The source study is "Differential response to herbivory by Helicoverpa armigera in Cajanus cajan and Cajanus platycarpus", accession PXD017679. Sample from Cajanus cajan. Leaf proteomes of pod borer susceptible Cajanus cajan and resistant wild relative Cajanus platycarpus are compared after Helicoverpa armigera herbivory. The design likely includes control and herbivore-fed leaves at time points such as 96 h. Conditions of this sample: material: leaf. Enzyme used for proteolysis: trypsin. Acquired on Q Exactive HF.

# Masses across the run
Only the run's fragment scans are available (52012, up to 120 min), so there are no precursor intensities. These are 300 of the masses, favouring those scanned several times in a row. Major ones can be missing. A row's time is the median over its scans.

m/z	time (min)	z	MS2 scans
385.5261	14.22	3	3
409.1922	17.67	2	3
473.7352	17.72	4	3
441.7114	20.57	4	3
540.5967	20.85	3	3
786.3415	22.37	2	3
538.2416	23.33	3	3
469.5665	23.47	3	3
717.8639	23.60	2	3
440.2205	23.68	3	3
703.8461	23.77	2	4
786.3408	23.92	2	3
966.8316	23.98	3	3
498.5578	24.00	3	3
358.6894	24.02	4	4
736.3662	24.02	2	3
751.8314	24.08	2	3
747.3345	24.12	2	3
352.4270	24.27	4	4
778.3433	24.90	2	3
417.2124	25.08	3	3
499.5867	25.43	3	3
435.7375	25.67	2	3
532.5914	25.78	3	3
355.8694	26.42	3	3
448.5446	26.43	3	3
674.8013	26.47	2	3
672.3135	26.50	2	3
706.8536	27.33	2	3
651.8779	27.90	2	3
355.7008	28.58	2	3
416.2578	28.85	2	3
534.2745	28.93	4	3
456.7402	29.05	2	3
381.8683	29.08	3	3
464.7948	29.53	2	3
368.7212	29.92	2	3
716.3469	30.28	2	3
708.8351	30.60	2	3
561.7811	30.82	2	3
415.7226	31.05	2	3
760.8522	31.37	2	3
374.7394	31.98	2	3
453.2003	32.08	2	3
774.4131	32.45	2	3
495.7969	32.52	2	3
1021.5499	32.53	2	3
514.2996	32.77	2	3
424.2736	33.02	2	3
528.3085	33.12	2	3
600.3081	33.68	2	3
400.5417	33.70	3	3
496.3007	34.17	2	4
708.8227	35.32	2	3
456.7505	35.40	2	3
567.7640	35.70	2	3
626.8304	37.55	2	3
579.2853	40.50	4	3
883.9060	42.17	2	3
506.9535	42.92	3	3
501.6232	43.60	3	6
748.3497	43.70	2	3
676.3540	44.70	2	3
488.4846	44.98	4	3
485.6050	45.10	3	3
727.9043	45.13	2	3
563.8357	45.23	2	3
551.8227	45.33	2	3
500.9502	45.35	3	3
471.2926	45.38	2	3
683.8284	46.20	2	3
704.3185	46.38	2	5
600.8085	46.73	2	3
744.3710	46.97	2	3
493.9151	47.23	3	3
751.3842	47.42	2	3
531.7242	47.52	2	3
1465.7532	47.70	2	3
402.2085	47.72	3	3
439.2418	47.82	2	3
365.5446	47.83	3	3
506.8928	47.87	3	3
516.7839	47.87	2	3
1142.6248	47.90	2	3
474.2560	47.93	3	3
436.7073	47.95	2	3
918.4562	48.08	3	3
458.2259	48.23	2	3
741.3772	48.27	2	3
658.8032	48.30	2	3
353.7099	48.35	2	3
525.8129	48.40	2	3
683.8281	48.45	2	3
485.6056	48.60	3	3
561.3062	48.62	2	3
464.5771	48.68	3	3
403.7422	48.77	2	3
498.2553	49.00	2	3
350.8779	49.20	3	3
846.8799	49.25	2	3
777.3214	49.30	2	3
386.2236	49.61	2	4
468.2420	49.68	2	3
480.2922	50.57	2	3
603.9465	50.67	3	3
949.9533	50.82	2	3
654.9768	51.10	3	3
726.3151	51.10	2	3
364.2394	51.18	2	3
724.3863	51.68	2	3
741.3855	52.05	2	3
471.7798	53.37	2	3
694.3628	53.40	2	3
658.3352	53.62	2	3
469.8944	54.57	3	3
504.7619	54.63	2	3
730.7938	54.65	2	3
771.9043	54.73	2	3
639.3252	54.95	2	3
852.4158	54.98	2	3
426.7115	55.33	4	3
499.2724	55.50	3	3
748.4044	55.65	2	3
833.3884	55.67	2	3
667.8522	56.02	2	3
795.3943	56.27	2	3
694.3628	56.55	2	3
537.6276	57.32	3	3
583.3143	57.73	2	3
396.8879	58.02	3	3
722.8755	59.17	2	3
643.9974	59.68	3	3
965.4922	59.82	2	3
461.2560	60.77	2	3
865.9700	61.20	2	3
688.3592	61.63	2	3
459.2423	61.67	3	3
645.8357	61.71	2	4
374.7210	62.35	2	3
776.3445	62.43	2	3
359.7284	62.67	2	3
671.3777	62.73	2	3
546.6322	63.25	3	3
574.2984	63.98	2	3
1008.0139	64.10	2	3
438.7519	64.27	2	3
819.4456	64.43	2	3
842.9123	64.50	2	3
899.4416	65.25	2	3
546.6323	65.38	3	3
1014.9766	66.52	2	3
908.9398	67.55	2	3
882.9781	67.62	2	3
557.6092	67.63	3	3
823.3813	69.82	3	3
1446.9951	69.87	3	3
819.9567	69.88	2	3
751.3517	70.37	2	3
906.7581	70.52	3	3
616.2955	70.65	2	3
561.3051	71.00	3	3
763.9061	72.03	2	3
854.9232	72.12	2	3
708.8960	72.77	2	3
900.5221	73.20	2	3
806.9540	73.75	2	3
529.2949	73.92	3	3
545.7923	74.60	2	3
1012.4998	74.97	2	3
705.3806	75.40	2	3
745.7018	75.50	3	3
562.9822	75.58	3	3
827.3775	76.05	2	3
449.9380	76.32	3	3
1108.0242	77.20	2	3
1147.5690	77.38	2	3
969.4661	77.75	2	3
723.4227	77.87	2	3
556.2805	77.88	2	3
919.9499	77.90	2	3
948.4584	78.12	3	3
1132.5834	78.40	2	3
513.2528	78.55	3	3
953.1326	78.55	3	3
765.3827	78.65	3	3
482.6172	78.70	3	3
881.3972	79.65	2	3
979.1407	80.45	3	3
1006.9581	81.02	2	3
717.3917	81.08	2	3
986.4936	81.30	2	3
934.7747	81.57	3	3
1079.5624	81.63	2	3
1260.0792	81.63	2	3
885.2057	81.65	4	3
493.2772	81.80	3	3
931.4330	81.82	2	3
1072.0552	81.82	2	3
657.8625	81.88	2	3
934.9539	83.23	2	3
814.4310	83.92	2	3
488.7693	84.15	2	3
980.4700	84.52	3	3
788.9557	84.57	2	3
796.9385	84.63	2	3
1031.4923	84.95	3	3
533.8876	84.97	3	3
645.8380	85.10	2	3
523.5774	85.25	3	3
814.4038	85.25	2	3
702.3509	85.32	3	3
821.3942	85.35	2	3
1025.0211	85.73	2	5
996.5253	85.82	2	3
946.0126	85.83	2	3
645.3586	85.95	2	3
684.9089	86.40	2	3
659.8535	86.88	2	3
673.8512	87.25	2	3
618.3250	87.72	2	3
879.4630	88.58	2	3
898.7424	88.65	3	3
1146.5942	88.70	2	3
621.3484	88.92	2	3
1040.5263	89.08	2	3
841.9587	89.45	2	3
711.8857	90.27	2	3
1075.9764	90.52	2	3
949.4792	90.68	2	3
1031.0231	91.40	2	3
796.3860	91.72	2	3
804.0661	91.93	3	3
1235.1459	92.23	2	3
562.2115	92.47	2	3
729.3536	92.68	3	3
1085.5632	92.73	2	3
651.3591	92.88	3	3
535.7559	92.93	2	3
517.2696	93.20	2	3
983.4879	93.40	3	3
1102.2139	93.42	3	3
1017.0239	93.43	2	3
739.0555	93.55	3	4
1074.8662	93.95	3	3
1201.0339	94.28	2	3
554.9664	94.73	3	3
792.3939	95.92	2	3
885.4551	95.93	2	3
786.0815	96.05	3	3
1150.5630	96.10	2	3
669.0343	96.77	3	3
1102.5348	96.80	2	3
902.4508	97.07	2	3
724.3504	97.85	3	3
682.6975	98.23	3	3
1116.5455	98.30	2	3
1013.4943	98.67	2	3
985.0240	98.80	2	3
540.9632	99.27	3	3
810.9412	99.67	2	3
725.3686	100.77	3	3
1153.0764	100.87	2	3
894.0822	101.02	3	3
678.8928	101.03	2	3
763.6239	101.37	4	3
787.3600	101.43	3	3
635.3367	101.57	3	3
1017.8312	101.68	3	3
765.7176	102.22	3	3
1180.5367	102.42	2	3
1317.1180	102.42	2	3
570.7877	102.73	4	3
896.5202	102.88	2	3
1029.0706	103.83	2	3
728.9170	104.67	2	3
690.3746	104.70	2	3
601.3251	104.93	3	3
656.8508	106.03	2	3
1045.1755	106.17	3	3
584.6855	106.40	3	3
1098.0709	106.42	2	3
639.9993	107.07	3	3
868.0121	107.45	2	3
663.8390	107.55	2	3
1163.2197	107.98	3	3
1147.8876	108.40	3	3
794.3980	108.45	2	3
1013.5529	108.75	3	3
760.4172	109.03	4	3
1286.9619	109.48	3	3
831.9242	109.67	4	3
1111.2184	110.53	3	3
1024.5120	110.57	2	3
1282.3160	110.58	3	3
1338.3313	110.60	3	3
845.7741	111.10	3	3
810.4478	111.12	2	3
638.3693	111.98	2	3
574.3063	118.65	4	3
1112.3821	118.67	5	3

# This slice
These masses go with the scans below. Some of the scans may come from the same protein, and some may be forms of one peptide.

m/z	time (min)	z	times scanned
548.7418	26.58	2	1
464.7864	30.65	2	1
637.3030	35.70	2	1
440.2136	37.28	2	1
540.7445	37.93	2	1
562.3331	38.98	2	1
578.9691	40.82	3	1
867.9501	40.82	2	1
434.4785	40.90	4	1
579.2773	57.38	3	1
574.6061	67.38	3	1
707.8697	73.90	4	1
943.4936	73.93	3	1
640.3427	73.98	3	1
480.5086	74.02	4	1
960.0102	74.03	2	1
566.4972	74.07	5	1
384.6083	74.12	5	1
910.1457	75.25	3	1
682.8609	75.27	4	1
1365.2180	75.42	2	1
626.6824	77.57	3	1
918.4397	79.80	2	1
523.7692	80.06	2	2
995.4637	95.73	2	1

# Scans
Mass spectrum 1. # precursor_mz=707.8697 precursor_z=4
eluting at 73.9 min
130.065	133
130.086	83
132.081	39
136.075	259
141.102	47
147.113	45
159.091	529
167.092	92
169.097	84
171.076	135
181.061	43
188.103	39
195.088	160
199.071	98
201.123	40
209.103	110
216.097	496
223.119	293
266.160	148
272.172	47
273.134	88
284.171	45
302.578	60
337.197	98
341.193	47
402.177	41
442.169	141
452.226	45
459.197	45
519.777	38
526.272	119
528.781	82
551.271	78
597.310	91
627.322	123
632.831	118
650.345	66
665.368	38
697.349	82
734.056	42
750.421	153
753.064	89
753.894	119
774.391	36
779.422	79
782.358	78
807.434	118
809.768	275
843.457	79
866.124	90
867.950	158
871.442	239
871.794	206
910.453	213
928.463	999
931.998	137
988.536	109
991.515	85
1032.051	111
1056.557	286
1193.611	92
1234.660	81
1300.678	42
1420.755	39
Labelled peaks: y1 +K at 147.113 | y2 +H at 284.171 | y3 +G at 341.193 | y5 +GQ at 526.272 | y6 +T at 627.322 | y7 +F at 774.391 | y8 +P at 871.442 | y9 +G at 928.463 | y10 +K at 1056.557 | y10^2 at 528.781 | y11 +H at 1193.611 | y11^2 at 597.310 | y12^2 +A at 632.831 | y13^2 +E at 697.349 | y14^2 +L at 753.894 | y16^2 +DI at 867.950 | y17^2 +K at 931.998 | y18^2 +I at 988.536 | y19^2 +S at 1032.051 | y20^3 +H at 734.056 | y21^3 +G at 753.064 | y23^3 +GI at 809.768 | y24^3 +W at 871.794 | b2 +TN at 216.097 | b3 +W at 402.177 | b4 +G at 459.197 | y1-17 at 130.086 | y2-18 at 266.160 | y4-17 at 452.226 | y9-18 at 910.453 | y10-18^2 at 519.777 | b2-17 at 199.071 | b4-17 at 442.169 | a2 at 188.103 | int GH-28 at 167.092 | int GH at 195.088 | int SI at 201.123 | int AH at 209.103 | int AHK at 337.197 | Imm-W at 159.091
Possible peptides:
1. TNWGIGHSIKDILEAHKGPFTGQGHK (confidence 99%)

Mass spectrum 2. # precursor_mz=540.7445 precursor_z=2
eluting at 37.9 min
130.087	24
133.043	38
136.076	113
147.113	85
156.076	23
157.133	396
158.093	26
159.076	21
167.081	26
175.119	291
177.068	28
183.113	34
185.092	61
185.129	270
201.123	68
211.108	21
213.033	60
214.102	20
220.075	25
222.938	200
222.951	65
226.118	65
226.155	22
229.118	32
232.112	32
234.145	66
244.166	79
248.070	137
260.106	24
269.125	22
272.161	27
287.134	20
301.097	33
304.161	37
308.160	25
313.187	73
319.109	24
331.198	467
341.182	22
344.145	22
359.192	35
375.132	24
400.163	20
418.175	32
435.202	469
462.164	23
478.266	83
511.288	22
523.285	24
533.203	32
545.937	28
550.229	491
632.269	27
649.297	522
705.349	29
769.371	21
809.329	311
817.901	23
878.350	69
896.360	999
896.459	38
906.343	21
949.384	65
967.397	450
Labelled peaks: y1 +R at 175.119 | y2 +E at 304.161 | y3 +M at 435.202 | y4 +D at 550.229 | y5 +V at 649.297 | y6 +C(+57.02) at 809.329 | y7 +S at 896.360 | y8 +A at 967.397 | b2 +LA at 185.129 | b3 +S at 272.161 | y1-17 at 158.093 | y2-17 at 287.134 | y3-17 at 418.175 | y4-17 at 533.203 | y5-17 at 632.269 | y7-18 at 878.350 | y8-18 at 949.384 | a2 at 157.133 | a3 at 244.166 | int AS at 159.076 | int SC(+57.02)-28 at 220.075 | int C(+57.02)V-28 at 232.112 | int SC(+57.02) at 248.070 | int C(+57.02)V at 260.106 | int ASC(+57.02)-18 at 301.097 | int ASC(+57.02) at 319.109 | int C(+57.02)VD at 375.132 | int SC(+57.02)VD at 462.164 | Imm-C(cam) at 133.043
Possible peptides:
1. LASC(+57.02)VDMER (confidence 99%)

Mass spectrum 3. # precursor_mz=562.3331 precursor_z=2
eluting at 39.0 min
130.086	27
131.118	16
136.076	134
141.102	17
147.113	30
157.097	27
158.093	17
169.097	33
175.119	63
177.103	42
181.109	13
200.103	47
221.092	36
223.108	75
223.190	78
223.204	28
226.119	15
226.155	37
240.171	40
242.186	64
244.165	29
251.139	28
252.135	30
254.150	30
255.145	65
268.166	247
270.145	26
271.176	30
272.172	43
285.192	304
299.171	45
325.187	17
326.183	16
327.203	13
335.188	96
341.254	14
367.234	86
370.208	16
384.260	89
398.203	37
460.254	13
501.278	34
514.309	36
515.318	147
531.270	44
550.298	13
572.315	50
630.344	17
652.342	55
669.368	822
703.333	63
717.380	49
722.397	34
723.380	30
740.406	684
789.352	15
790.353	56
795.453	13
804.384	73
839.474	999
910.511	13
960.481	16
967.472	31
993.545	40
Labelled peaks: y1 +R at 175.119 | y2 +P at 272.172 | y4 +TQ at 501.278 | y5 +A at 572.315 | y6 +P at 669.368 | y6^2 at 335.188 | y7 +A at 740.406 | y8 +V at 839.474 | b2 +LK(+43.01) at 285.192 | b3 +V at 384.260 | y1-17 at 158.093 | y2-17 at 255.145 | y6-17 at 652.342 | y6-18^2 at 326.183 | y7-18 at 722.397 | y7-17 at 723.380 | y9-17 at 993.545 | b2-17 at 268.166 | b3-17 at 367.234 | int AP-28 at 141.102 | int AP at 169.097 | int QP at 226.119 | int PAT-18 at 252.135 | int PAT at 270.145 | int K(+43.01)V at 271.176 | int PATQ at 398.203
Possible peptides:
1. LK(+43.01)VAPATQPR (confidence 85%)
2. (+43.01)-LKVAPATQPR (confidence 5%)

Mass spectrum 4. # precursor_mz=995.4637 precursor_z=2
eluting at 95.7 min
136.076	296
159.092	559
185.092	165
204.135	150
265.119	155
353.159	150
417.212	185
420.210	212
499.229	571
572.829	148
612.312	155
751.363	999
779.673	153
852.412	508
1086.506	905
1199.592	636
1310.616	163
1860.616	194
Labelled peaks: y2 +GK at 204.135 | y4 +TD at 420.210 | y7 +PSF at 751.363 | y8 +T at 852.412 | y10 +SF at 1086.506 | y11 +L at 1199.592 | a2 at 265.119 | int PS at 185.092 | int PSWQ at 499.229 | int PSWQL at 612.312 | Imm-Y at 136.076 | Imm-W at 159.092
Possible peptides:
1. YEPSWQLSFTPSFTDGK (confidence 90%)

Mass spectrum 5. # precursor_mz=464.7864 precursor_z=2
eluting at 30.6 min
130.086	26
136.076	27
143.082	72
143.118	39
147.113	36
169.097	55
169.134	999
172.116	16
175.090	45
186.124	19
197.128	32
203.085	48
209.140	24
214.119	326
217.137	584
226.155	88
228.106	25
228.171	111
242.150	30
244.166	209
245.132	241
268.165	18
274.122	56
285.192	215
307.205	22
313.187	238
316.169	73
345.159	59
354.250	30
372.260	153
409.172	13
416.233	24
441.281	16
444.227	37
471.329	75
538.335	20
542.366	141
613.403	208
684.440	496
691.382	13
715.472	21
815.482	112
Labelled peaks: y1 +K at 147.113 | y2 +P at 244.166 | y3 +K at 372.260 | y4 +V at 471.329 | y5 +A at 542.366 | y6 +A at 613.403 | y6^2 at 307.205 | y7 +A at 684.440 | y8 +M at 815.482 | b2 +LM at 245.132 | b3 +A at 316.169 | y1-17 at 130.086 | y2-18 at 226.155 | y3-18 at 354.250 | a2 at 217.137 | int AA at 143.082 | int MA-28 at 175.090 | int MA at 203.085 | int AAA at 214.119 | int VK at 228.171 | int AAV at 242.150 | int MAA at 274.122 | int AAAV at 313.187 | int MAAA at 345.159
Possible peptides:
1. LMAAAVKPK (confidence 99%)

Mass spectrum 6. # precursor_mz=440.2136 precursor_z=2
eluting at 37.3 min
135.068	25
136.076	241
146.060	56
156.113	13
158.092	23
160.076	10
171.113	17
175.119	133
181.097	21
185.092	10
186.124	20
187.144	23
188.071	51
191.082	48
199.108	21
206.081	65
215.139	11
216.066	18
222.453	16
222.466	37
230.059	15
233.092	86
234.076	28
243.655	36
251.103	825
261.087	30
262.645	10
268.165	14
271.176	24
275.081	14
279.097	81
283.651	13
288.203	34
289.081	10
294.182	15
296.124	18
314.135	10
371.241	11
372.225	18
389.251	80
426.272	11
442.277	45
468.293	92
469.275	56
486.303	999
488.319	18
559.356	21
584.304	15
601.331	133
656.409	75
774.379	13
Labelled peaks: y1 +R at 175.119 | y2 +I at 288.203 | y3 +T at 389.251 | y4 +P at 486.303 | y4^2 at 243.655 | y5 +D at 601.331 | b2 +DY at 279.097 | y1-17 at 158.092 | y2-17 at 271.176 | y3-18 at 371.241 | y3-17 at 372.225 | y4-18 at 468.293 | y4-17 at 469.275 | y5-17 at 584.304 | b2-18 at 261.087 | a2 at 251.103 | int PT-28 at 171.113 | int PT-18 at 181.097 | int TI-28 at 187.144 | int PT at 199.108 | int TI at 215.139 | int DPT-18 at 296.124 | int DPT at 314.135 | Imm-Y at 136.076
Possible peptides:
1. DYDPTIR (confidence 99%)

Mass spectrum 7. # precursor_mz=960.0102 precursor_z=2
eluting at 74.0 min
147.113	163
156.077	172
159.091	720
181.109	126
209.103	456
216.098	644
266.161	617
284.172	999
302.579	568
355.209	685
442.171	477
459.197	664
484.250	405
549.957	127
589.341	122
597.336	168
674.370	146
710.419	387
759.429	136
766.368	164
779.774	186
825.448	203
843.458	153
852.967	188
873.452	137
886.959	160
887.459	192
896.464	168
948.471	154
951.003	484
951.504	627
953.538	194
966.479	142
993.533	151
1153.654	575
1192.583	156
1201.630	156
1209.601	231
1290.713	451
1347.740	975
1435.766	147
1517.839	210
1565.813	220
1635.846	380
Against scan 1, this peptide measures about 909.44 Da lighter. Recurring here: that scan's b2, b4, y1 and y2.
Labelled peaks: y1 +K at 147.113 | y2 +H at 284.172 | y3 +A at 355.209 | y4 +E at 484.250 | y5 +L at 597.336 | y6 +I at 710.419 | y7 +D at 825.448 | y8 +K at 953.538 | y10 +SI at 1153.654 | y11 +H at 1290.713 | y12 +G at 1347.740 | y12^2 at 674.370 | y14 +GI at 1517.839 | y14^2 at 759.429 | b2 +TN at 216.098 | b4 +WG at 459.197 | b7 +IGH at 766.368 | b9 +SI at 966.479 | b11 +KD at 1209.601 | b13 +IL at 1435.766 | b15 +EA at 1635.846 | b16^2 +H at 886.959 | y2-18 at 266.161 | y15-18^2 at 843.458 | b4-17 at 442.171 | b9-18 at 948.471 | b11-17 at 1192.583 | precursor-18^2 at 951.003 | precursor-17^2 at 951.504 | int AH-28 at 181.109 | int AH at 209.103 | Imm-W at 159.091 | b16^2 13C at 887.459
Possible peptides:
1. TNWGIGHSIKDILEAHK (confidence 99%)

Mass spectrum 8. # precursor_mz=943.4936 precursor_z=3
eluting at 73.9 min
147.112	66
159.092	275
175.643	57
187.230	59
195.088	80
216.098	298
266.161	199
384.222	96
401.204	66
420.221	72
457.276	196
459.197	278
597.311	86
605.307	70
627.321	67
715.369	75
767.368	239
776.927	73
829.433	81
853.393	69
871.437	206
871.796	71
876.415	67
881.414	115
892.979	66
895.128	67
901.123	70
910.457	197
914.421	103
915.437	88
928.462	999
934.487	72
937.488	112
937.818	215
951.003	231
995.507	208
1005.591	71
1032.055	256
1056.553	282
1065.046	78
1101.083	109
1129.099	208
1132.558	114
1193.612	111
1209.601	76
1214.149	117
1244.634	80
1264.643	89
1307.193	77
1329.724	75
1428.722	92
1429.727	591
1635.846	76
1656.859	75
The same neutral mass as scan 1, at another charge and at about the same time. The peaks in common include scan 1's y6, y8, y9, y10, y11, y11^2, y19^2 and y24^3.
Labelled peaks: y1 +K at 147.112 | y6 at 627.321 | y8 +PF at 871.437 | y9 +G at 928.462 | y10 +K at 1056.553 | y11 +H at 1193.612 | y11^2 at 597.311 | y12 +A at 1264.643 | y19^2 at 1032.055 | y21^2 +GH at 1129.099 | y23^2 +GI at 1214.149 | y24^2 +W at 1307.193 | y24^3 at 871.796 | b2 +TN at 216.098 | b4 +WG at 459.197 | b8 at 853.393 | b11 +IKD at 1209.601 | b11^2 at 605.307 | b15 at 1635.846 | b17^2 +HK at 951.003 | b23^2 at 1244.634 | y2-18 at 266.161 | y9-18 at 910.457 | precursor-18^3 at 937.488 | precursor-17^3 at 937.818 | int GH at 195.088 | Imm-W at 159.092
Possible peptides:
1. TNWGIGHSIKDILEAHKGPFTGQGHK (confidence 99%)

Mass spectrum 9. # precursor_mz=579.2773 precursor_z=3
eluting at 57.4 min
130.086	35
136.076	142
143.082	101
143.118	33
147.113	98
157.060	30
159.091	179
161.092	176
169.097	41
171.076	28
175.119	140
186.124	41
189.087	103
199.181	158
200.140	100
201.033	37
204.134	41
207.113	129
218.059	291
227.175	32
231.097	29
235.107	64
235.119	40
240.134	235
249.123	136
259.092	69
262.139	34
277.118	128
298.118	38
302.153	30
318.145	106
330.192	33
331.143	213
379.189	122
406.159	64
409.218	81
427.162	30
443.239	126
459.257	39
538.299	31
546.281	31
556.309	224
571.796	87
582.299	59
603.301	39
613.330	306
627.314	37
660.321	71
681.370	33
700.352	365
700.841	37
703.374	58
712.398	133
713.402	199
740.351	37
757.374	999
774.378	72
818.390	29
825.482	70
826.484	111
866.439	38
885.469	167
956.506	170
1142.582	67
Labelled peaks: y1 +R at 175.119 | y3 +FS at 409.218 | y4 +H(+57.02) at 603.301 | y4^2 at 302.153 | y5 +G at 660.321 | y6 +P at 757.374 | y6^2 at 379.189 | y7 +K at 885.469 | y7^2 at 443.239 | y8 +A at 956.506 | y9 +W at 1142.582 | y9^2 at 571.796 | y11^2 +EE at 700.841 | y12^2 +F at 774.378 | b2 +TS at 189.087 | y6-17 at 740.351 | y10-18^2 at 627.314 | b2-18 at 171.076 | b3-18 at 318.145 | a2 at 161.092 | int AK at 200.140 | int SF-28 at 207.113 | int EE-28 at 231.097 | int SF at 235.107 | int FE-28 at 249.123 | int EE at 259.092 | int FE at 277.118 | int FEE at 406.159 | Imm-W at 159.091
Possible peptides:
1. TSFEEWAKPGH(+57.02)FSR (confidence 75%)
2. another sequence or form (confidence 25%)

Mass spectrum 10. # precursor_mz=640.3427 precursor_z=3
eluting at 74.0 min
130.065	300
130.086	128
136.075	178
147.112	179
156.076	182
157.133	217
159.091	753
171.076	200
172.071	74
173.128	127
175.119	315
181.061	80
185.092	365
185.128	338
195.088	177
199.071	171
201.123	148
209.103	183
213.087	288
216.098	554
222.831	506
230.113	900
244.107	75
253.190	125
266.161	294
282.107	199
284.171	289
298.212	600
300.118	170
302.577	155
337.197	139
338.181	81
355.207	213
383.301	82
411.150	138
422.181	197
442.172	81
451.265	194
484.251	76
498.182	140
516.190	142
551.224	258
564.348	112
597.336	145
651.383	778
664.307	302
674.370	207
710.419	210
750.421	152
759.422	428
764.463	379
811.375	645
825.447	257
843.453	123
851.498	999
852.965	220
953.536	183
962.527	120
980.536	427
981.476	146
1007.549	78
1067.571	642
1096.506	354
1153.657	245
The same neutral mass as scan 7, at another charge and at about the same time. Recurring here: that scan's y4, y5, y6, y7, y8, y10, y12^2 and y14^2.
Labelled peaks: y1 +K at 147.112 | y2 +H at 284.171 | y3 +A at 355.207 | y4 +E at 484.251 | y5 +L at 597.336 | y6 +I at 710.419 | y7 +D at 825.447 | y8 +K at 953.536 | y10 +SI at 1153.657 | y12^2 +GH at 674.370 | y14^2 +GI at 759.422 | b2 +TN at 216.098 | y1-17 at 130.086 | y2-18 at 266.161 | y3-18 at 337.197 | y3-17 at 338.181 | y14-18^2 at 750.421 | y15-18^2 at 843.453 | b2-17 at 199.071 | b4-17 at 442.172 | Imm-W at 159.091
Possible peptides:
1. TNWGIGHSIKDILEAHK (confidence 99%)
Likely co-fragmented peptide: LADGLFLESC(+57.02)R/2 at m/z 640.82, with y1 at 175.119 | b2 at 185.128 | y3 at 422.181 | y4 at 551.224 | y5 at 664.307 | y6 at 811.375 | y8 at 981.476 | y9 at 1096.506

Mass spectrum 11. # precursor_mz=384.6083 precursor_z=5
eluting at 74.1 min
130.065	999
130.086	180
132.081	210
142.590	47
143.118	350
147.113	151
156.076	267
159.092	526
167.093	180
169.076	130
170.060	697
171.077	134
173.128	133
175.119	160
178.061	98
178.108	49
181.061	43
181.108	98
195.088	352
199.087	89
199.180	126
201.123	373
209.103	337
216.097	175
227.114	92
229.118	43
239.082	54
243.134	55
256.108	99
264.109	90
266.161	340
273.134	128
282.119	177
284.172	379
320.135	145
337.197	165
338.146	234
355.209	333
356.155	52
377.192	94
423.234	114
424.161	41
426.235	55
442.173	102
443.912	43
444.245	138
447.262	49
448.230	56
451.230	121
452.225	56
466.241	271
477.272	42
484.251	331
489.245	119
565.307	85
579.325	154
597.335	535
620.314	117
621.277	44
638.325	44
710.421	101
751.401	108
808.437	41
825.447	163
The same neutral mass as scan 7, at another charge and at about the same time. Shared peaks include that scan's b2, y1, y2, y3, y4, y5, y6 and y7.
Labelled peaks: y1 +K at 147.113 | y2 +H at 284.172 | y2^2 at 142.590 | y3 +A at 355.209 | y3^2 at 178.108 | y4 +E at 484.251 | y5 +L at 597.335 | y6 +I at 710.421 | y7 +D at 825.447 | y8^2 +K at 477.272 | b2 +TN at 216.097 | y1-17 at 130.086 | y2-18 at 266.161 | y3-18 at 337.197 | y4-18 at 466.241 | y5-18 at 579.325 | b4-17 at 442.173 | int GHS-18 at 264.109 | int GHS at 282.119 | int EAH-18 at 320.135 | int EAH at 338.146 | int SIKD at 444.245 | int LEAH at 451.230 | Imm-W at 159.092
Possible peptides:
1. TNWGIGHSIKDILEAHK (confidence 99%)

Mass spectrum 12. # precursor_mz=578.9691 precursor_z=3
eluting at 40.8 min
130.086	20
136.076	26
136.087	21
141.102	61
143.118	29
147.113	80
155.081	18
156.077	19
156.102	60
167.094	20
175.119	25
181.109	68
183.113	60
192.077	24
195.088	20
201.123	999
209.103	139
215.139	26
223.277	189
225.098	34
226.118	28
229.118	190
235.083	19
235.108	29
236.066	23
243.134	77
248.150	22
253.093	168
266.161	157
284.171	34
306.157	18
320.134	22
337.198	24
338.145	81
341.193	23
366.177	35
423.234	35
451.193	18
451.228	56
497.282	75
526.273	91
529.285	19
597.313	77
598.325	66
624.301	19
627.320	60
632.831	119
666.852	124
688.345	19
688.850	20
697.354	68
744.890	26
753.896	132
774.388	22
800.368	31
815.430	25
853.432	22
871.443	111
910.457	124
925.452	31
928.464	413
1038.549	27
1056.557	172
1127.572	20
Against scan 1, this peptide measures about 1093.56 Da lighter. Shared peaks include scan 1's y7, y8, y9, y10, y11^2, y12^2, y13^2 and y14^2.
Labelled peaks: y1 +K at 147.113 | y2 +H at 284.171 | y3 +G at 341.193 | y5 +GQ at 526.273 | y6 +T at 627.320 | y7 +F at 774.388 | y8 +P at 871.443 | y9 +G at 928.464 | y10 +K at 1056.557 | y11^2 +H at 597.313 | y12^2 +A at 632.831 | y13^2 +E at 697.354 | y14^2 +L at 753.896 | b2 +DI at 229.118 | y1-17 at 130.086 | y2-18 at 266.161 | y8-18 at 853.432 | y9-18 at 910.457 | y10-18 at 1038.549 | y13-18^2 at 688.345 | y14-18^2 at 744.890 | b13-18^2 at 688.850 | a2 at 201.123 | int GP at 155.081 | int GH-28 at 167.094 | int AH-28 at 181.109 | int GH at 195.088 | int AH at 209.103 | int LE-28 at 215.139 | int LE at 243.134 | int EAH-18 at 320.134 | int AHK at 337.198 | int EAH at 338.145 | int LEAH at 451.228
Possible peptides:
1. DILEAHKGPFTGQGHK (confidence 99%)

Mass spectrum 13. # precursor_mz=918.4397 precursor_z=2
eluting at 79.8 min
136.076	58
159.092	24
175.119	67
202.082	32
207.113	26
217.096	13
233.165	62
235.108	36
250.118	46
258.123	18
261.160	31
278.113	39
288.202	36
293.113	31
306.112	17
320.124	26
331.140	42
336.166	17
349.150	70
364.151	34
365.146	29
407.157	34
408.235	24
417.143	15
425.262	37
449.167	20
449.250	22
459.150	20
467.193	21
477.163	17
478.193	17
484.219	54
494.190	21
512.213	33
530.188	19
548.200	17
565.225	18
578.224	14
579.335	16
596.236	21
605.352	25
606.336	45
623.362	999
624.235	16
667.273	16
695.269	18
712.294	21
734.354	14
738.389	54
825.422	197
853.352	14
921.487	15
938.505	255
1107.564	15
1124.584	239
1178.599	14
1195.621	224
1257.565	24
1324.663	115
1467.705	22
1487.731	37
Labelled peaks: y1 +R at 175.119 | y2 +I at 288.202 | y3 +H at 425.262 | y5 +PT at 623.362 | y6 +D at 738.389 | y7 +S at 825.422 | y8 +L at 938.505 | y9 +W at 1124.584 | y10 +A at 1195.621 | y11 +E at 1324.663 | y12 +Y at 1487.731 | b2 +FS at 235.108 | b3 +N at 349.150 | b4 +Y at 512.213 | b6 +EA at 712.294 | y3-17 at 408.235 | y5-18 at 605.352 | y5-17 at 606.336 | y8-17 at 921.487 | y9-17 at 1107.564 | y10-17 at 1178.599 | b2-18 at 217.096 | b3-18 at 331.140 | b5-17 at 624.235 | b6-17 at 695.269 | a2 at 207.113 | a4 at 484.219 | int SN at 202.082 | int NY-28 at 250.118 | int AW at 258.123 | int NY at 278.113 | int YE at 293.113 | int PTH at 336.166 | int YEA at 364.151 | int SNY at 365.146 | int NYE at 407.157 | int PTHI at 449.250 | int NYEA at 478.193 | int SNYE at 494.190 | Imm-Y at 136.076 | Imm-W at 159.092
Possible peptides:
1. FSNYEAWLSDPTHIR (confidence 99%)

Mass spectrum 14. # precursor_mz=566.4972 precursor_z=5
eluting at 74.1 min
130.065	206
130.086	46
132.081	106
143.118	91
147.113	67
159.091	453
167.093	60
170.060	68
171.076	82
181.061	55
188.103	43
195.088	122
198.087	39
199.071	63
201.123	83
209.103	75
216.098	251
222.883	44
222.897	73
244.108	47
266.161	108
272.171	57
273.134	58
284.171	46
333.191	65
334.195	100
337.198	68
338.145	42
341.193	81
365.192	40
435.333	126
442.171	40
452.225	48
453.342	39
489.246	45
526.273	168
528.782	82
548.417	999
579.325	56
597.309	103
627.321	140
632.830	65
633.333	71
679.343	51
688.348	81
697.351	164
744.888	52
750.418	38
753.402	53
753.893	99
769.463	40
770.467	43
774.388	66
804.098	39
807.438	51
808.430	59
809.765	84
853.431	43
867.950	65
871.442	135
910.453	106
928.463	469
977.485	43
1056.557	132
The same neutral mass as scan 1, in a different charge state and at about the same time. Recurring here: that scan's y10, y10^2, y11^2, y12^2, y13^2, y14^2, y16^2 and y23^3.
Labelled peaks: y1 +K at 147.113 | y2 +H at 284.171 | y3 +G at 341.193 | y5 +GQ at 526.273 | y6 +T at 627.321 | y7 +F at 774.388 | y8 +P at 871.442 | y9 +G at 928.463 | y10 +K at 1056.557 | y10^2 at 528.782 | y11^2 +H at 597.309 | y12^2 +A at 632.830 | y13^2 +E at 697.351 | y14^2 +L at 753.893 | y16^2 +DI at 867.950 | y23^3 at 809.765 | b2 +TN at 216.098 | y1-17 at 130.086 | y2-18 at 266.161 | y4-17 at 452.225 | y8-18 at 853.431 | y9-18 at 910.453 | y13-18^2 at 688.348 | y14-18^2 at 744.888 | b2-18 at 198.087 | b2-17 at 199.071 | b4-17 at 442.171 | a2 at 188.103 | int GH-28 at 167.093 | int GH at 195.088 | int SI at 201.123 | int AH at 209.103 | int WG at 244.108 | int AHK at 337.198 | int EAH at 338.145 | int GIGH at 365.192 | Imm-W at 159.091 | y12^2 13C at 633.333
Possible peptides:
1. TNWGIGHSIKDILEAHKGPFTGQGHK (confidence 99%)

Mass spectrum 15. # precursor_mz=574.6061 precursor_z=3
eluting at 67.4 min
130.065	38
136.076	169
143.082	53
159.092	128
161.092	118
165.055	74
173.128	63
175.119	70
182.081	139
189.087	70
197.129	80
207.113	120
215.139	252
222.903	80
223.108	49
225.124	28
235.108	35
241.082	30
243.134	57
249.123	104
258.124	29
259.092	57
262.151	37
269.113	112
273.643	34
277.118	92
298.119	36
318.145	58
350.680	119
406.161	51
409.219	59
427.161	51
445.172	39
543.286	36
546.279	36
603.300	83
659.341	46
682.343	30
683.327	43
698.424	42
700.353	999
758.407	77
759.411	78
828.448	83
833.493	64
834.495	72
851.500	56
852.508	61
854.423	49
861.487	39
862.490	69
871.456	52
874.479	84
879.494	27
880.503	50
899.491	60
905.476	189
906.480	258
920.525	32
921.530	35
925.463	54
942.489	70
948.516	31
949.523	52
Labelled peaks: y1 +R at 175.119 | y2 +S at 262.151 | y3 +F at 409.219 | y4 +H at 546.279 | y4^2 at 273.643 | y5 +G at 603.300 | y6 +P at 700.353 | y6^2 at 350.680 | y7 +K(+43.01) at 871.456 | y8 +A at 942.489 | b2 +TS at 189.087 | y6-18 at 682.343 | y6-17 at 683.327 | y7-17 at 854.423 | y8-17 at 925.463 | b3-18 at 318.145 | a2 at 161.092 | int FEE at 406.161 | int EEW-18 at 427.161 | int EEW at 445.172 | Imm-W at 159.092
Possible peptides:
1. TSFEEWAK(+43.01)PGHFSR (confidence 85%)
2. another sequence or form (confidence 15%)

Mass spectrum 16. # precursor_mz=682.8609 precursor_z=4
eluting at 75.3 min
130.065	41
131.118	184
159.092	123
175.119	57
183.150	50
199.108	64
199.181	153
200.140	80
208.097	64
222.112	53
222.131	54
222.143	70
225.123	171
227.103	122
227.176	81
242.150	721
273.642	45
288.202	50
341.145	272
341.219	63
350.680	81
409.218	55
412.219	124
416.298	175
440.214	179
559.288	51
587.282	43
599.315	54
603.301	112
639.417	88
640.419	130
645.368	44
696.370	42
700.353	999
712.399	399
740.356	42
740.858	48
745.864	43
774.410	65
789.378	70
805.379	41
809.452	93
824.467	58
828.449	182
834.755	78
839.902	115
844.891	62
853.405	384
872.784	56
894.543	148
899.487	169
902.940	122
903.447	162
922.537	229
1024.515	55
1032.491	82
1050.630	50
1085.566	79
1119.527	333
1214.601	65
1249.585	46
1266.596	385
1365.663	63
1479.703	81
Against scan 15, the neutral mass is about 1006.62 Da heavier. Shared peaks include scan 15's y1, y3, y4^2, y5, y6 and y6^2.
Labelled peaks: y1 +R at 175.119 | y3 +FS at 409.218 | y4^2 +H at 273.642 | y5 +G at 603.301 | y6 +P at 700.353 | y6^2 at 350.680 | y7 +K at 828.449 | y8 +A at 899.487 | y9 +W at 1085.566 | y10 +E at 1214.601 | y12^2 +FE at 745.864 | y13^2 +S at 789.378 | y14^2 +T at 839.902 | y21^3 at 834.755 | b2 +IL at 227.176 | b6 at 712.399 | b7 +P at 809.452 | b8 +I at 922.537 | b9 +K at 1050.630 | a2 at 199.181 | a8 at 894.543 | Imm-W at 159.092
Possible peptides:
1. ILVDRDPIKTSFEEWAKPGHFSR (confidence 99%)

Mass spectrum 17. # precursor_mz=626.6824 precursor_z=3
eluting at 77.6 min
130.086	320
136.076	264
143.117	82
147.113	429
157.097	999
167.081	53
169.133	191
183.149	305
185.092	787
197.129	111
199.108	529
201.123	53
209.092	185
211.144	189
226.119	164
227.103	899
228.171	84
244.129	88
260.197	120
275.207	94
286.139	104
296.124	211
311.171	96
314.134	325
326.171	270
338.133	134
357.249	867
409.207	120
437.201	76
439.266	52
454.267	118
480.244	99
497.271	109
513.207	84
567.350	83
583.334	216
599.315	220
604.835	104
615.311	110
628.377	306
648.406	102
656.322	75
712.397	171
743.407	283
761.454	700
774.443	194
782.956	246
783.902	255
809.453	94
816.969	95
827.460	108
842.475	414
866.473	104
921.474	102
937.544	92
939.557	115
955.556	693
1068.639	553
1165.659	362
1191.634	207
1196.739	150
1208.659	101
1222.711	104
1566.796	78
Labelled peaks: nothing assigned
Possible peptides: no peptide assigned

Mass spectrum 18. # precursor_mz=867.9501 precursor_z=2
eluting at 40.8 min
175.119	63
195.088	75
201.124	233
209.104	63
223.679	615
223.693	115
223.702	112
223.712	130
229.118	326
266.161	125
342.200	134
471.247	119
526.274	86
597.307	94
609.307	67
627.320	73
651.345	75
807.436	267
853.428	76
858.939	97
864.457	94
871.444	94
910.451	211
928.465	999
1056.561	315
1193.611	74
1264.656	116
Same neutral mass as scan 12, at another charge and at about the same time. Shared peaks include scan 12's b2, y5, y6, y8, y9, y10 and y11^2.
Labelled peaks: y5 at 526.274 | y6 +T at 627.320 | y8 +PF at 871.444 | y9 +G at 928.465 | y10 +K at 1056.561 | y11 +H at 1193.611 | y11^2 at 597.307 | y12 +A at 1264.656 | b2 +DI at 229.118 | b3 +L at 342.200 | b4 +E at 471.247 | b7 +AHK at 807.436 | b8 +G at 864.457 | y2-18 at 266.161 | y6-18 at 609.307 | y8-18 at 853.428 | y9-18 at 910.451 | a2 at 201.124 | precursor-18^2 at 858.939 | int GH at 195.088 | int AH at 209.104
Possible peptides:
1. DILEAHKGPFTGQGHK (confidence 99%)

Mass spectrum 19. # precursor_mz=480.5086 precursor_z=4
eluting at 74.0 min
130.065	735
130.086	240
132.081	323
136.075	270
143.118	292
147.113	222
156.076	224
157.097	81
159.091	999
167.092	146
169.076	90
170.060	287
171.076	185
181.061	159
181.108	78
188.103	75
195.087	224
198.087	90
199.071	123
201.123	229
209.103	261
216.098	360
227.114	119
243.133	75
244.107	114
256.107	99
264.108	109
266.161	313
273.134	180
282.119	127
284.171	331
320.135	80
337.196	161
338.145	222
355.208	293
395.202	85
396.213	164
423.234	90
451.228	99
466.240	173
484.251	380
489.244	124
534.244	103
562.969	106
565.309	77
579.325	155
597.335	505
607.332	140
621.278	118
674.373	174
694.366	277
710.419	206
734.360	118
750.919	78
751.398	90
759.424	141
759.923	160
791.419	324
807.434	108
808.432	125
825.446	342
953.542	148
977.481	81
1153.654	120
The same neutral mass as scan 11, in a different charge state and at about the same time. Recurring here: scan 11's b2, y1, y2, y3, y4, y5, y6 and y7.
Labelled peaks: y1 +K at 147.113 | y2 +H at 284.171 | y3 +A at 355.208 | y4 +E at 484.251 | y5 +L at 597.335 | y6 +I at 710.419 | y7 +D at 825.446 | y8 +K at 953.542 | y10 +SI at 1153.654 | y12^2 +GH at 674.373 | y14^2 +GI at 759.424 | b2 +TN at 216.098 | y1-17 at 130.086 | y2-18 at 266.161 | y3-18 at 337.196 | y4-18 at 466.240 | y5-18 at 579.325 | y7-18 at 807.434 | y14-17^2 at 750.919 | b2-18 at 198.087 | b2-17 at 199.071 | a2 at 188.103 | int GH-28 at 167.092 | int AH-28 at 181.108 | int GH at 195.087 | int SI at 201.123 | int AH at 209.103 | int LE at 243.133 | int WG at 244.107 | int GHS-18 at 264.108 | int GHS at 282.119 | int EAH-18 at 320.135 | int EAH at 338.145 | int IGHS at 395.202 | int LEAH at 451.228 | Imm-W at 159.091 | y14^2 13C at 759.923
Possible peptides:
1. TNWGIGHSIKDILEAHK (confidence 99%)

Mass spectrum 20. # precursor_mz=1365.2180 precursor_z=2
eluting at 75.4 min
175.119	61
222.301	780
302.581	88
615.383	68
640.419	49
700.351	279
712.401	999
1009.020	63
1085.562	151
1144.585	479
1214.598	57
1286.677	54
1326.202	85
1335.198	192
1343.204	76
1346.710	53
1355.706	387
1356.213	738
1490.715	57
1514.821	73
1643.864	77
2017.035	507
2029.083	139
Labelled peaks: y1 +R at 175.119 | y6 at 700.351 | y9 +WAK at 1085.562 | y10 +E at 1214.598 | y12 +FE at 1490.715 | y17 at 2017.035 | y17^2 at 1009.020 | y19^2 +RD at 1144.585 | b6 at 712.401 | b13 at 1514.821 | b14 +E at 1643.864 | b17 +WAK at 2029.083 | precursor-18^2 at 1355.706 | precursor-17^2 at 1356.213
Possible peptides:
1. ILVDRDPIKTSFEEWAKPGHFSR as its M+1 isotope (confidence 90%)

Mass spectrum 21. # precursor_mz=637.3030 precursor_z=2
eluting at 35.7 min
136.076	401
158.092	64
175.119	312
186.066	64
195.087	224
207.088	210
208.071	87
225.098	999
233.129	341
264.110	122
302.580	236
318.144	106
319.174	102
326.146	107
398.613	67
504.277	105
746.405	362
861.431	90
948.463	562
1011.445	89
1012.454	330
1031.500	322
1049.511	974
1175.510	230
Labelled peaks: y1 +R at 175.119 | y4 +EIS at 504.277 | y6 +LE at 746.405 | y7 +D at 861.431 | y8 +S at 948.463 | y9 +T at 1049.511 | b2 +SH at 225.098 | b3 +T at 326.146 | b9 at 1012.454 | y1-17 at 158.092 | y9-18 at 1031.500 | b2-18 at 207.088
Possible peptides:
1. SHTSDLEEISR (confidence 99%)

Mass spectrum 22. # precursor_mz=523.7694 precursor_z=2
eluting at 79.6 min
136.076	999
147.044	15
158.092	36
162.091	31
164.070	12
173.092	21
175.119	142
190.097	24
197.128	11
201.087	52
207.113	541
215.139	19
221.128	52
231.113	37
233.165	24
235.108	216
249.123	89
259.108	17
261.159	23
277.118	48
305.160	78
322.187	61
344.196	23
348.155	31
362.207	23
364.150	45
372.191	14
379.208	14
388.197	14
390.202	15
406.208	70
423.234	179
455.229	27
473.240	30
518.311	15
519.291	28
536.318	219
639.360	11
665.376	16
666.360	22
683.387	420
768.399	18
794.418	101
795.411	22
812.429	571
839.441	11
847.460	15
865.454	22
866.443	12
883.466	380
Labelled peaks: y1 +R at 175.119 | y2 +F at 322.187 | y3 +T at 423.234 | y4 +L at 536.318 | y5 +F at 683.387 | y6 +E at 812.429 | y7 +A at 883.466 | b2 +YA at 235.108 | b3 +E at 364.150 | y1-17 at 158.092 | y2-17 at 305.160 | y3-17 at 406.208 | y4-18 at 518.311 | y4-17 at 519.291 | y5-18 at 665.376 | y5-17 at 666.360 | y6-18 at 794.418 | y7-18 at 865.454 | y7-17 at 866.443 | a2 at 207.113 | int AE-28 at 173.092 | int LT-18 at 197.128 | int AE at 201.087 | int LT at 215.139 | int TF-28 at 221.128 | int TF-18 at 231.113 | int FL-28 at 233.165 | int TF at 249.123 | int EF-18 at 259.108 | int FL at 261.159 | int EF at 277.118 | int FLT-18 at 344.196 | int AEF at 348.155 | int FLT at 362.207 | int EFL-18 at 372.191 | int EFL at 390.202 | Imm-Y at 136.076
Possible peptides:
1. YAEFLTFR (confidence 99%)

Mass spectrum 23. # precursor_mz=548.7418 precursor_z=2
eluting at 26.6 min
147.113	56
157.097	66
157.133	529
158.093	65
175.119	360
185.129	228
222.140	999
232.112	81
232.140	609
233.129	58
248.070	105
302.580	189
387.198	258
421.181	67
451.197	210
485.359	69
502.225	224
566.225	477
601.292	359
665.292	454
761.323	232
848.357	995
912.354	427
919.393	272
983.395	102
Against scan 2, this peptide measures about 15.99 Da heavier. Shared peaks include scan 2's b2 and y1. Moved by the same mass: scan 2's y3 to 451.197, y4 to 566.225, y5 to 665.292, y7 to 912.354, y8 to 983.395.
Labelled peaks: y1 +R at 175.119 | y3 +M(+15.99)E at 451.197 | y4 +D at 566.225 | y5 +V at 665.292 | y7 +SC(+57.02) at 912.354 | y8 +A at 983.395 | b2 +LA at 185.129 | y1-17 at 158.093 | y3-64 at 387.198 | y4-64 at 502.225 | y5-64 at 601.292 | y6-64 at 761.323 | y7-64 at 848.357 | y8-64 at 919.393 | a2 at 157.133
Possible peptides:
1. LASC(+57.02)VDM(+15.99)ER (confidence 99%)

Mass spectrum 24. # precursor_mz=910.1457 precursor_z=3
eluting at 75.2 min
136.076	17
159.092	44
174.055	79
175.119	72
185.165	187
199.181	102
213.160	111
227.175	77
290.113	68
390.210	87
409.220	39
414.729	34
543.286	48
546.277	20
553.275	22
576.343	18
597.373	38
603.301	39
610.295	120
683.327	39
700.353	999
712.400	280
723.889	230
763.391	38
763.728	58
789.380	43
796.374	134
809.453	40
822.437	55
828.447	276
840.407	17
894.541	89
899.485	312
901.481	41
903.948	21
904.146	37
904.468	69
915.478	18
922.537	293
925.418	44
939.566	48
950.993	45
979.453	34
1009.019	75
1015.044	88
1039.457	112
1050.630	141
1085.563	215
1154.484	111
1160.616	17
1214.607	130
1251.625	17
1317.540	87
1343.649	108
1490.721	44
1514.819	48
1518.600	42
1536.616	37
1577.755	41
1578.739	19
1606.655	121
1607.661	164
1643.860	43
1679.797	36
The same neutral mass as scan 16, at another charge and at about the same time. Shared peaks include scan 16's y3, y5, y6, y7, y8, y9, y10 and y13^2.
Labelled peaks: y1 +R at 175.119 | y3 +FS at 409.220 | y4 +H at 546.277 | y5 +G at 603.301 | y6 +P at 700.353 | y7 +K at 828.447 | y7^2 at 414.729 | y8 +A at 899.485 | y9 +W at 1085.563 | y9^2 at 543.286 | y10 +E at 1214.607 | y11 +E at 1343.649 | y12 +F at 1490.721 | y13 +S at 1577.755 | y13^2 at 789.380 | y15^2 +KT at 903.948 | y17^2 +PI at 1009.019 | y21^2 at 1251.625 | b2 +IL at 227.175 | b5 +VDR at 597.373 | b6 +D at 712.400 | b7 +P at 809.453 | b8 +I at 922.537 | b9 +K at 1050.630 | b10^2 +T at 576.343 | b13 +SFE at 1514.819 | b14 +E at 1643.860 | b14^2 at 822.437 | b15^2 +W at 915.478 | b16^2 +A at 950.993 | b17^2 +K at 1015.044 | b20^2 +PGH at 1160.616 | y6-17 at 683.327 | a2 at 199.181 | a8 at 894.541 | precursor-18^3 at 904.146 | precursor-17^3 at 904.468 | int LV-28 at 185.165 | int LV at 213.160 | Imm-W at 159.092
Possible peptides:
1. ILVDRDPIKTSFEEWAKPGHFSR (confidence 99%)

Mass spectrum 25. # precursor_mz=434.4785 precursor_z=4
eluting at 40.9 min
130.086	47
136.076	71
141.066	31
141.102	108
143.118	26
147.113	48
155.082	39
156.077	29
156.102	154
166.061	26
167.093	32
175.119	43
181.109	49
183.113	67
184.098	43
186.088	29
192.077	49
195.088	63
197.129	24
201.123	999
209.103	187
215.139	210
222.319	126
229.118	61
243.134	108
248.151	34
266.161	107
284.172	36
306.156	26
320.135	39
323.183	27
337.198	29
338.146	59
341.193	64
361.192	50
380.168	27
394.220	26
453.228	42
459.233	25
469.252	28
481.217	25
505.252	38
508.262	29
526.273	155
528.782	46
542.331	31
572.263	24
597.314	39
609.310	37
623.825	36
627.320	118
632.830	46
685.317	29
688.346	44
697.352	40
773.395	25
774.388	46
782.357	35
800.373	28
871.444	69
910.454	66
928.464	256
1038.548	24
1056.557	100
The same neutral mass as scan 12, at another charge and at about the same time. Shared peaks include scan 12's y6, y7, y8, y9, y10, y11^2, y12^2 and y13^2.
Labelled peaks: y1 +K at 147.113 | y2 +H at 284.172 | y3 +G at 341.193 | y4 +Q at 469.252 | y5 +G at 526.273 | y6 +T at 627.320 | y7 +F at 774.388 | y8 +P at 871.444 | y9 +G at 928.464 | y10 +K at 1056.557 | y10^2 at 528.782 | y11^2 +H at 597.314 | y12^2 +A at 632.830 | y13^2 +E at 697.352 | b2 +DI at 229.118 | y1-17 at 130.086 | y2-18 at 266.161 | y3-18 at 323.183 | y6-18 at 609.310 | y9-18 at 910.454 | y10-18 at 1038.548 | y12-18^2 at 623.825 | y13-18^2 at 688.346 | a2 at 201.123 | int GP at 155.082 | int GH-28 at 167.093 | int AH-28 at 181.109 | int GQ at 186.088 | int GH at 195.088 | int AH at 209.103 | int LE-28 at 215.139 | int LE at 243.134 | int EAH-18 at 320.135 | int AHK at 337.198 | int EAH at 338.146 | int GQGH at 380.168 | int AHKG at 394.220
Possible peptides:
1. DILEAHKGPFTGQGHK (confidence 99%)

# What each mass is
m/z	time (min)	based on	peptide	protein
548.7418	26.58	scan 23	LASC(+57.02)VDM(+15.99)ER	phosphoribosylformylglycinamidine synthase (A0A151QUH5)
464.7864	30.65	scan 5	LMAAAVKPK	phosphoribosylformylglycinamidine synthase (A0A151QUH5)
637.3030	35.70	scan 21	SHTSDLEEISR	psaA
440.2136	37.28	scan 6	DYDPTIR	psaA
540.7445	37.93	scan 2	LASC(+57.02)VDMER	phosphoribosylformylglycinamidine synthase (A0A151QUH5)
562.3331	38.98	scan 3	LK(+43.01)VAPATQPR (site uncertain)	psaA
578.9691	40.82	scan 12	DILEAHKGPFTGQGHK	psaA
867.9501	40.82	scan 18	DILEAHKGPFTGQGHK	psaA
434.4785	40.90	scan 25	DILEAHKGPFTGQGHK	psaA
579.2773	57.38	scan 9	TSFEEWAKPGH(+57.02)FSR (uncertain)	psaA, if the peptide is right
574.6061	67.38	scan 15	TSFEEWAK(+43.01)PGHFSR	psaA
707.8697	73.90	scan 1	TNWGIGHSIKDILEAHKGPFTGQGHK	psaA
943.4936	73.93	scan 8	TNWGIGHSIKDILEAHKGPFTGQGHK	psaA
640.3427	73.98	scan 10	TNWGIGHSIKDILEAHK	psaA
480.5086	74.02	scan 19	TNWGIGHSIKDILEAHK	psaA
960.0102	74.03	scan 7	TNWGIGHSIKDILEAHK	psaA
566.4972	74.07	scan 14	TNWGIGHSIKDILEAHKGPFTGQGHK	psaA
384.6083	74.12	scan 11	TNWGIGHSIKDILEAHK	psaA
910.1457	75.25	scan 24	ILVDRDPIKTSFEEWAKPGHFSR	psaA
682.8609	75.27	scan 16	ILVDRDPIKTSFEEWAKPGHFSR	psaA
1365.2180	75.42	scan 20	ILVDRDPIKTSFEEWAKPGHFSR as its M+1 isotope	psaA
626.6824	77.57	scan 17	unknown	-
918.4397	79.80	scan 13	FSNYEAWLSDPTHIR	psaA
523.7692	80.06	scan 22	YAEFLTFR	psaA
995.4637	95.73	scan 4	YEPSWQLSFTPSFTDGK	phosphoribosylformylglycinamidine synthase (A0A151QUH5)

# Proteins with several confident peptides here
- Scans 1, 3, 6, 7, 8, 10, 11, 12, 13, 14, 15, 16, 18, 19, 20, 21, 22, 24 and 25: 10 peptides of Photosystem I P700 chlorophyll a apoprotein A1 (psaA, A0A1D8DD66). These scans cover residues 12-34, 58-68, 95-109, 269-276, 311-336, 413-419 and 706-715 of its 750 residues. Scan 9 may belong here too.
- Scans 2, 4, 5 and 23: 3 peptides of phosphoribosylformylglycinamidine synthase (KK1_045178, A0A151QUH5). These scans cover residues 1039-1047 and 1054-1079 of its 1188 residues.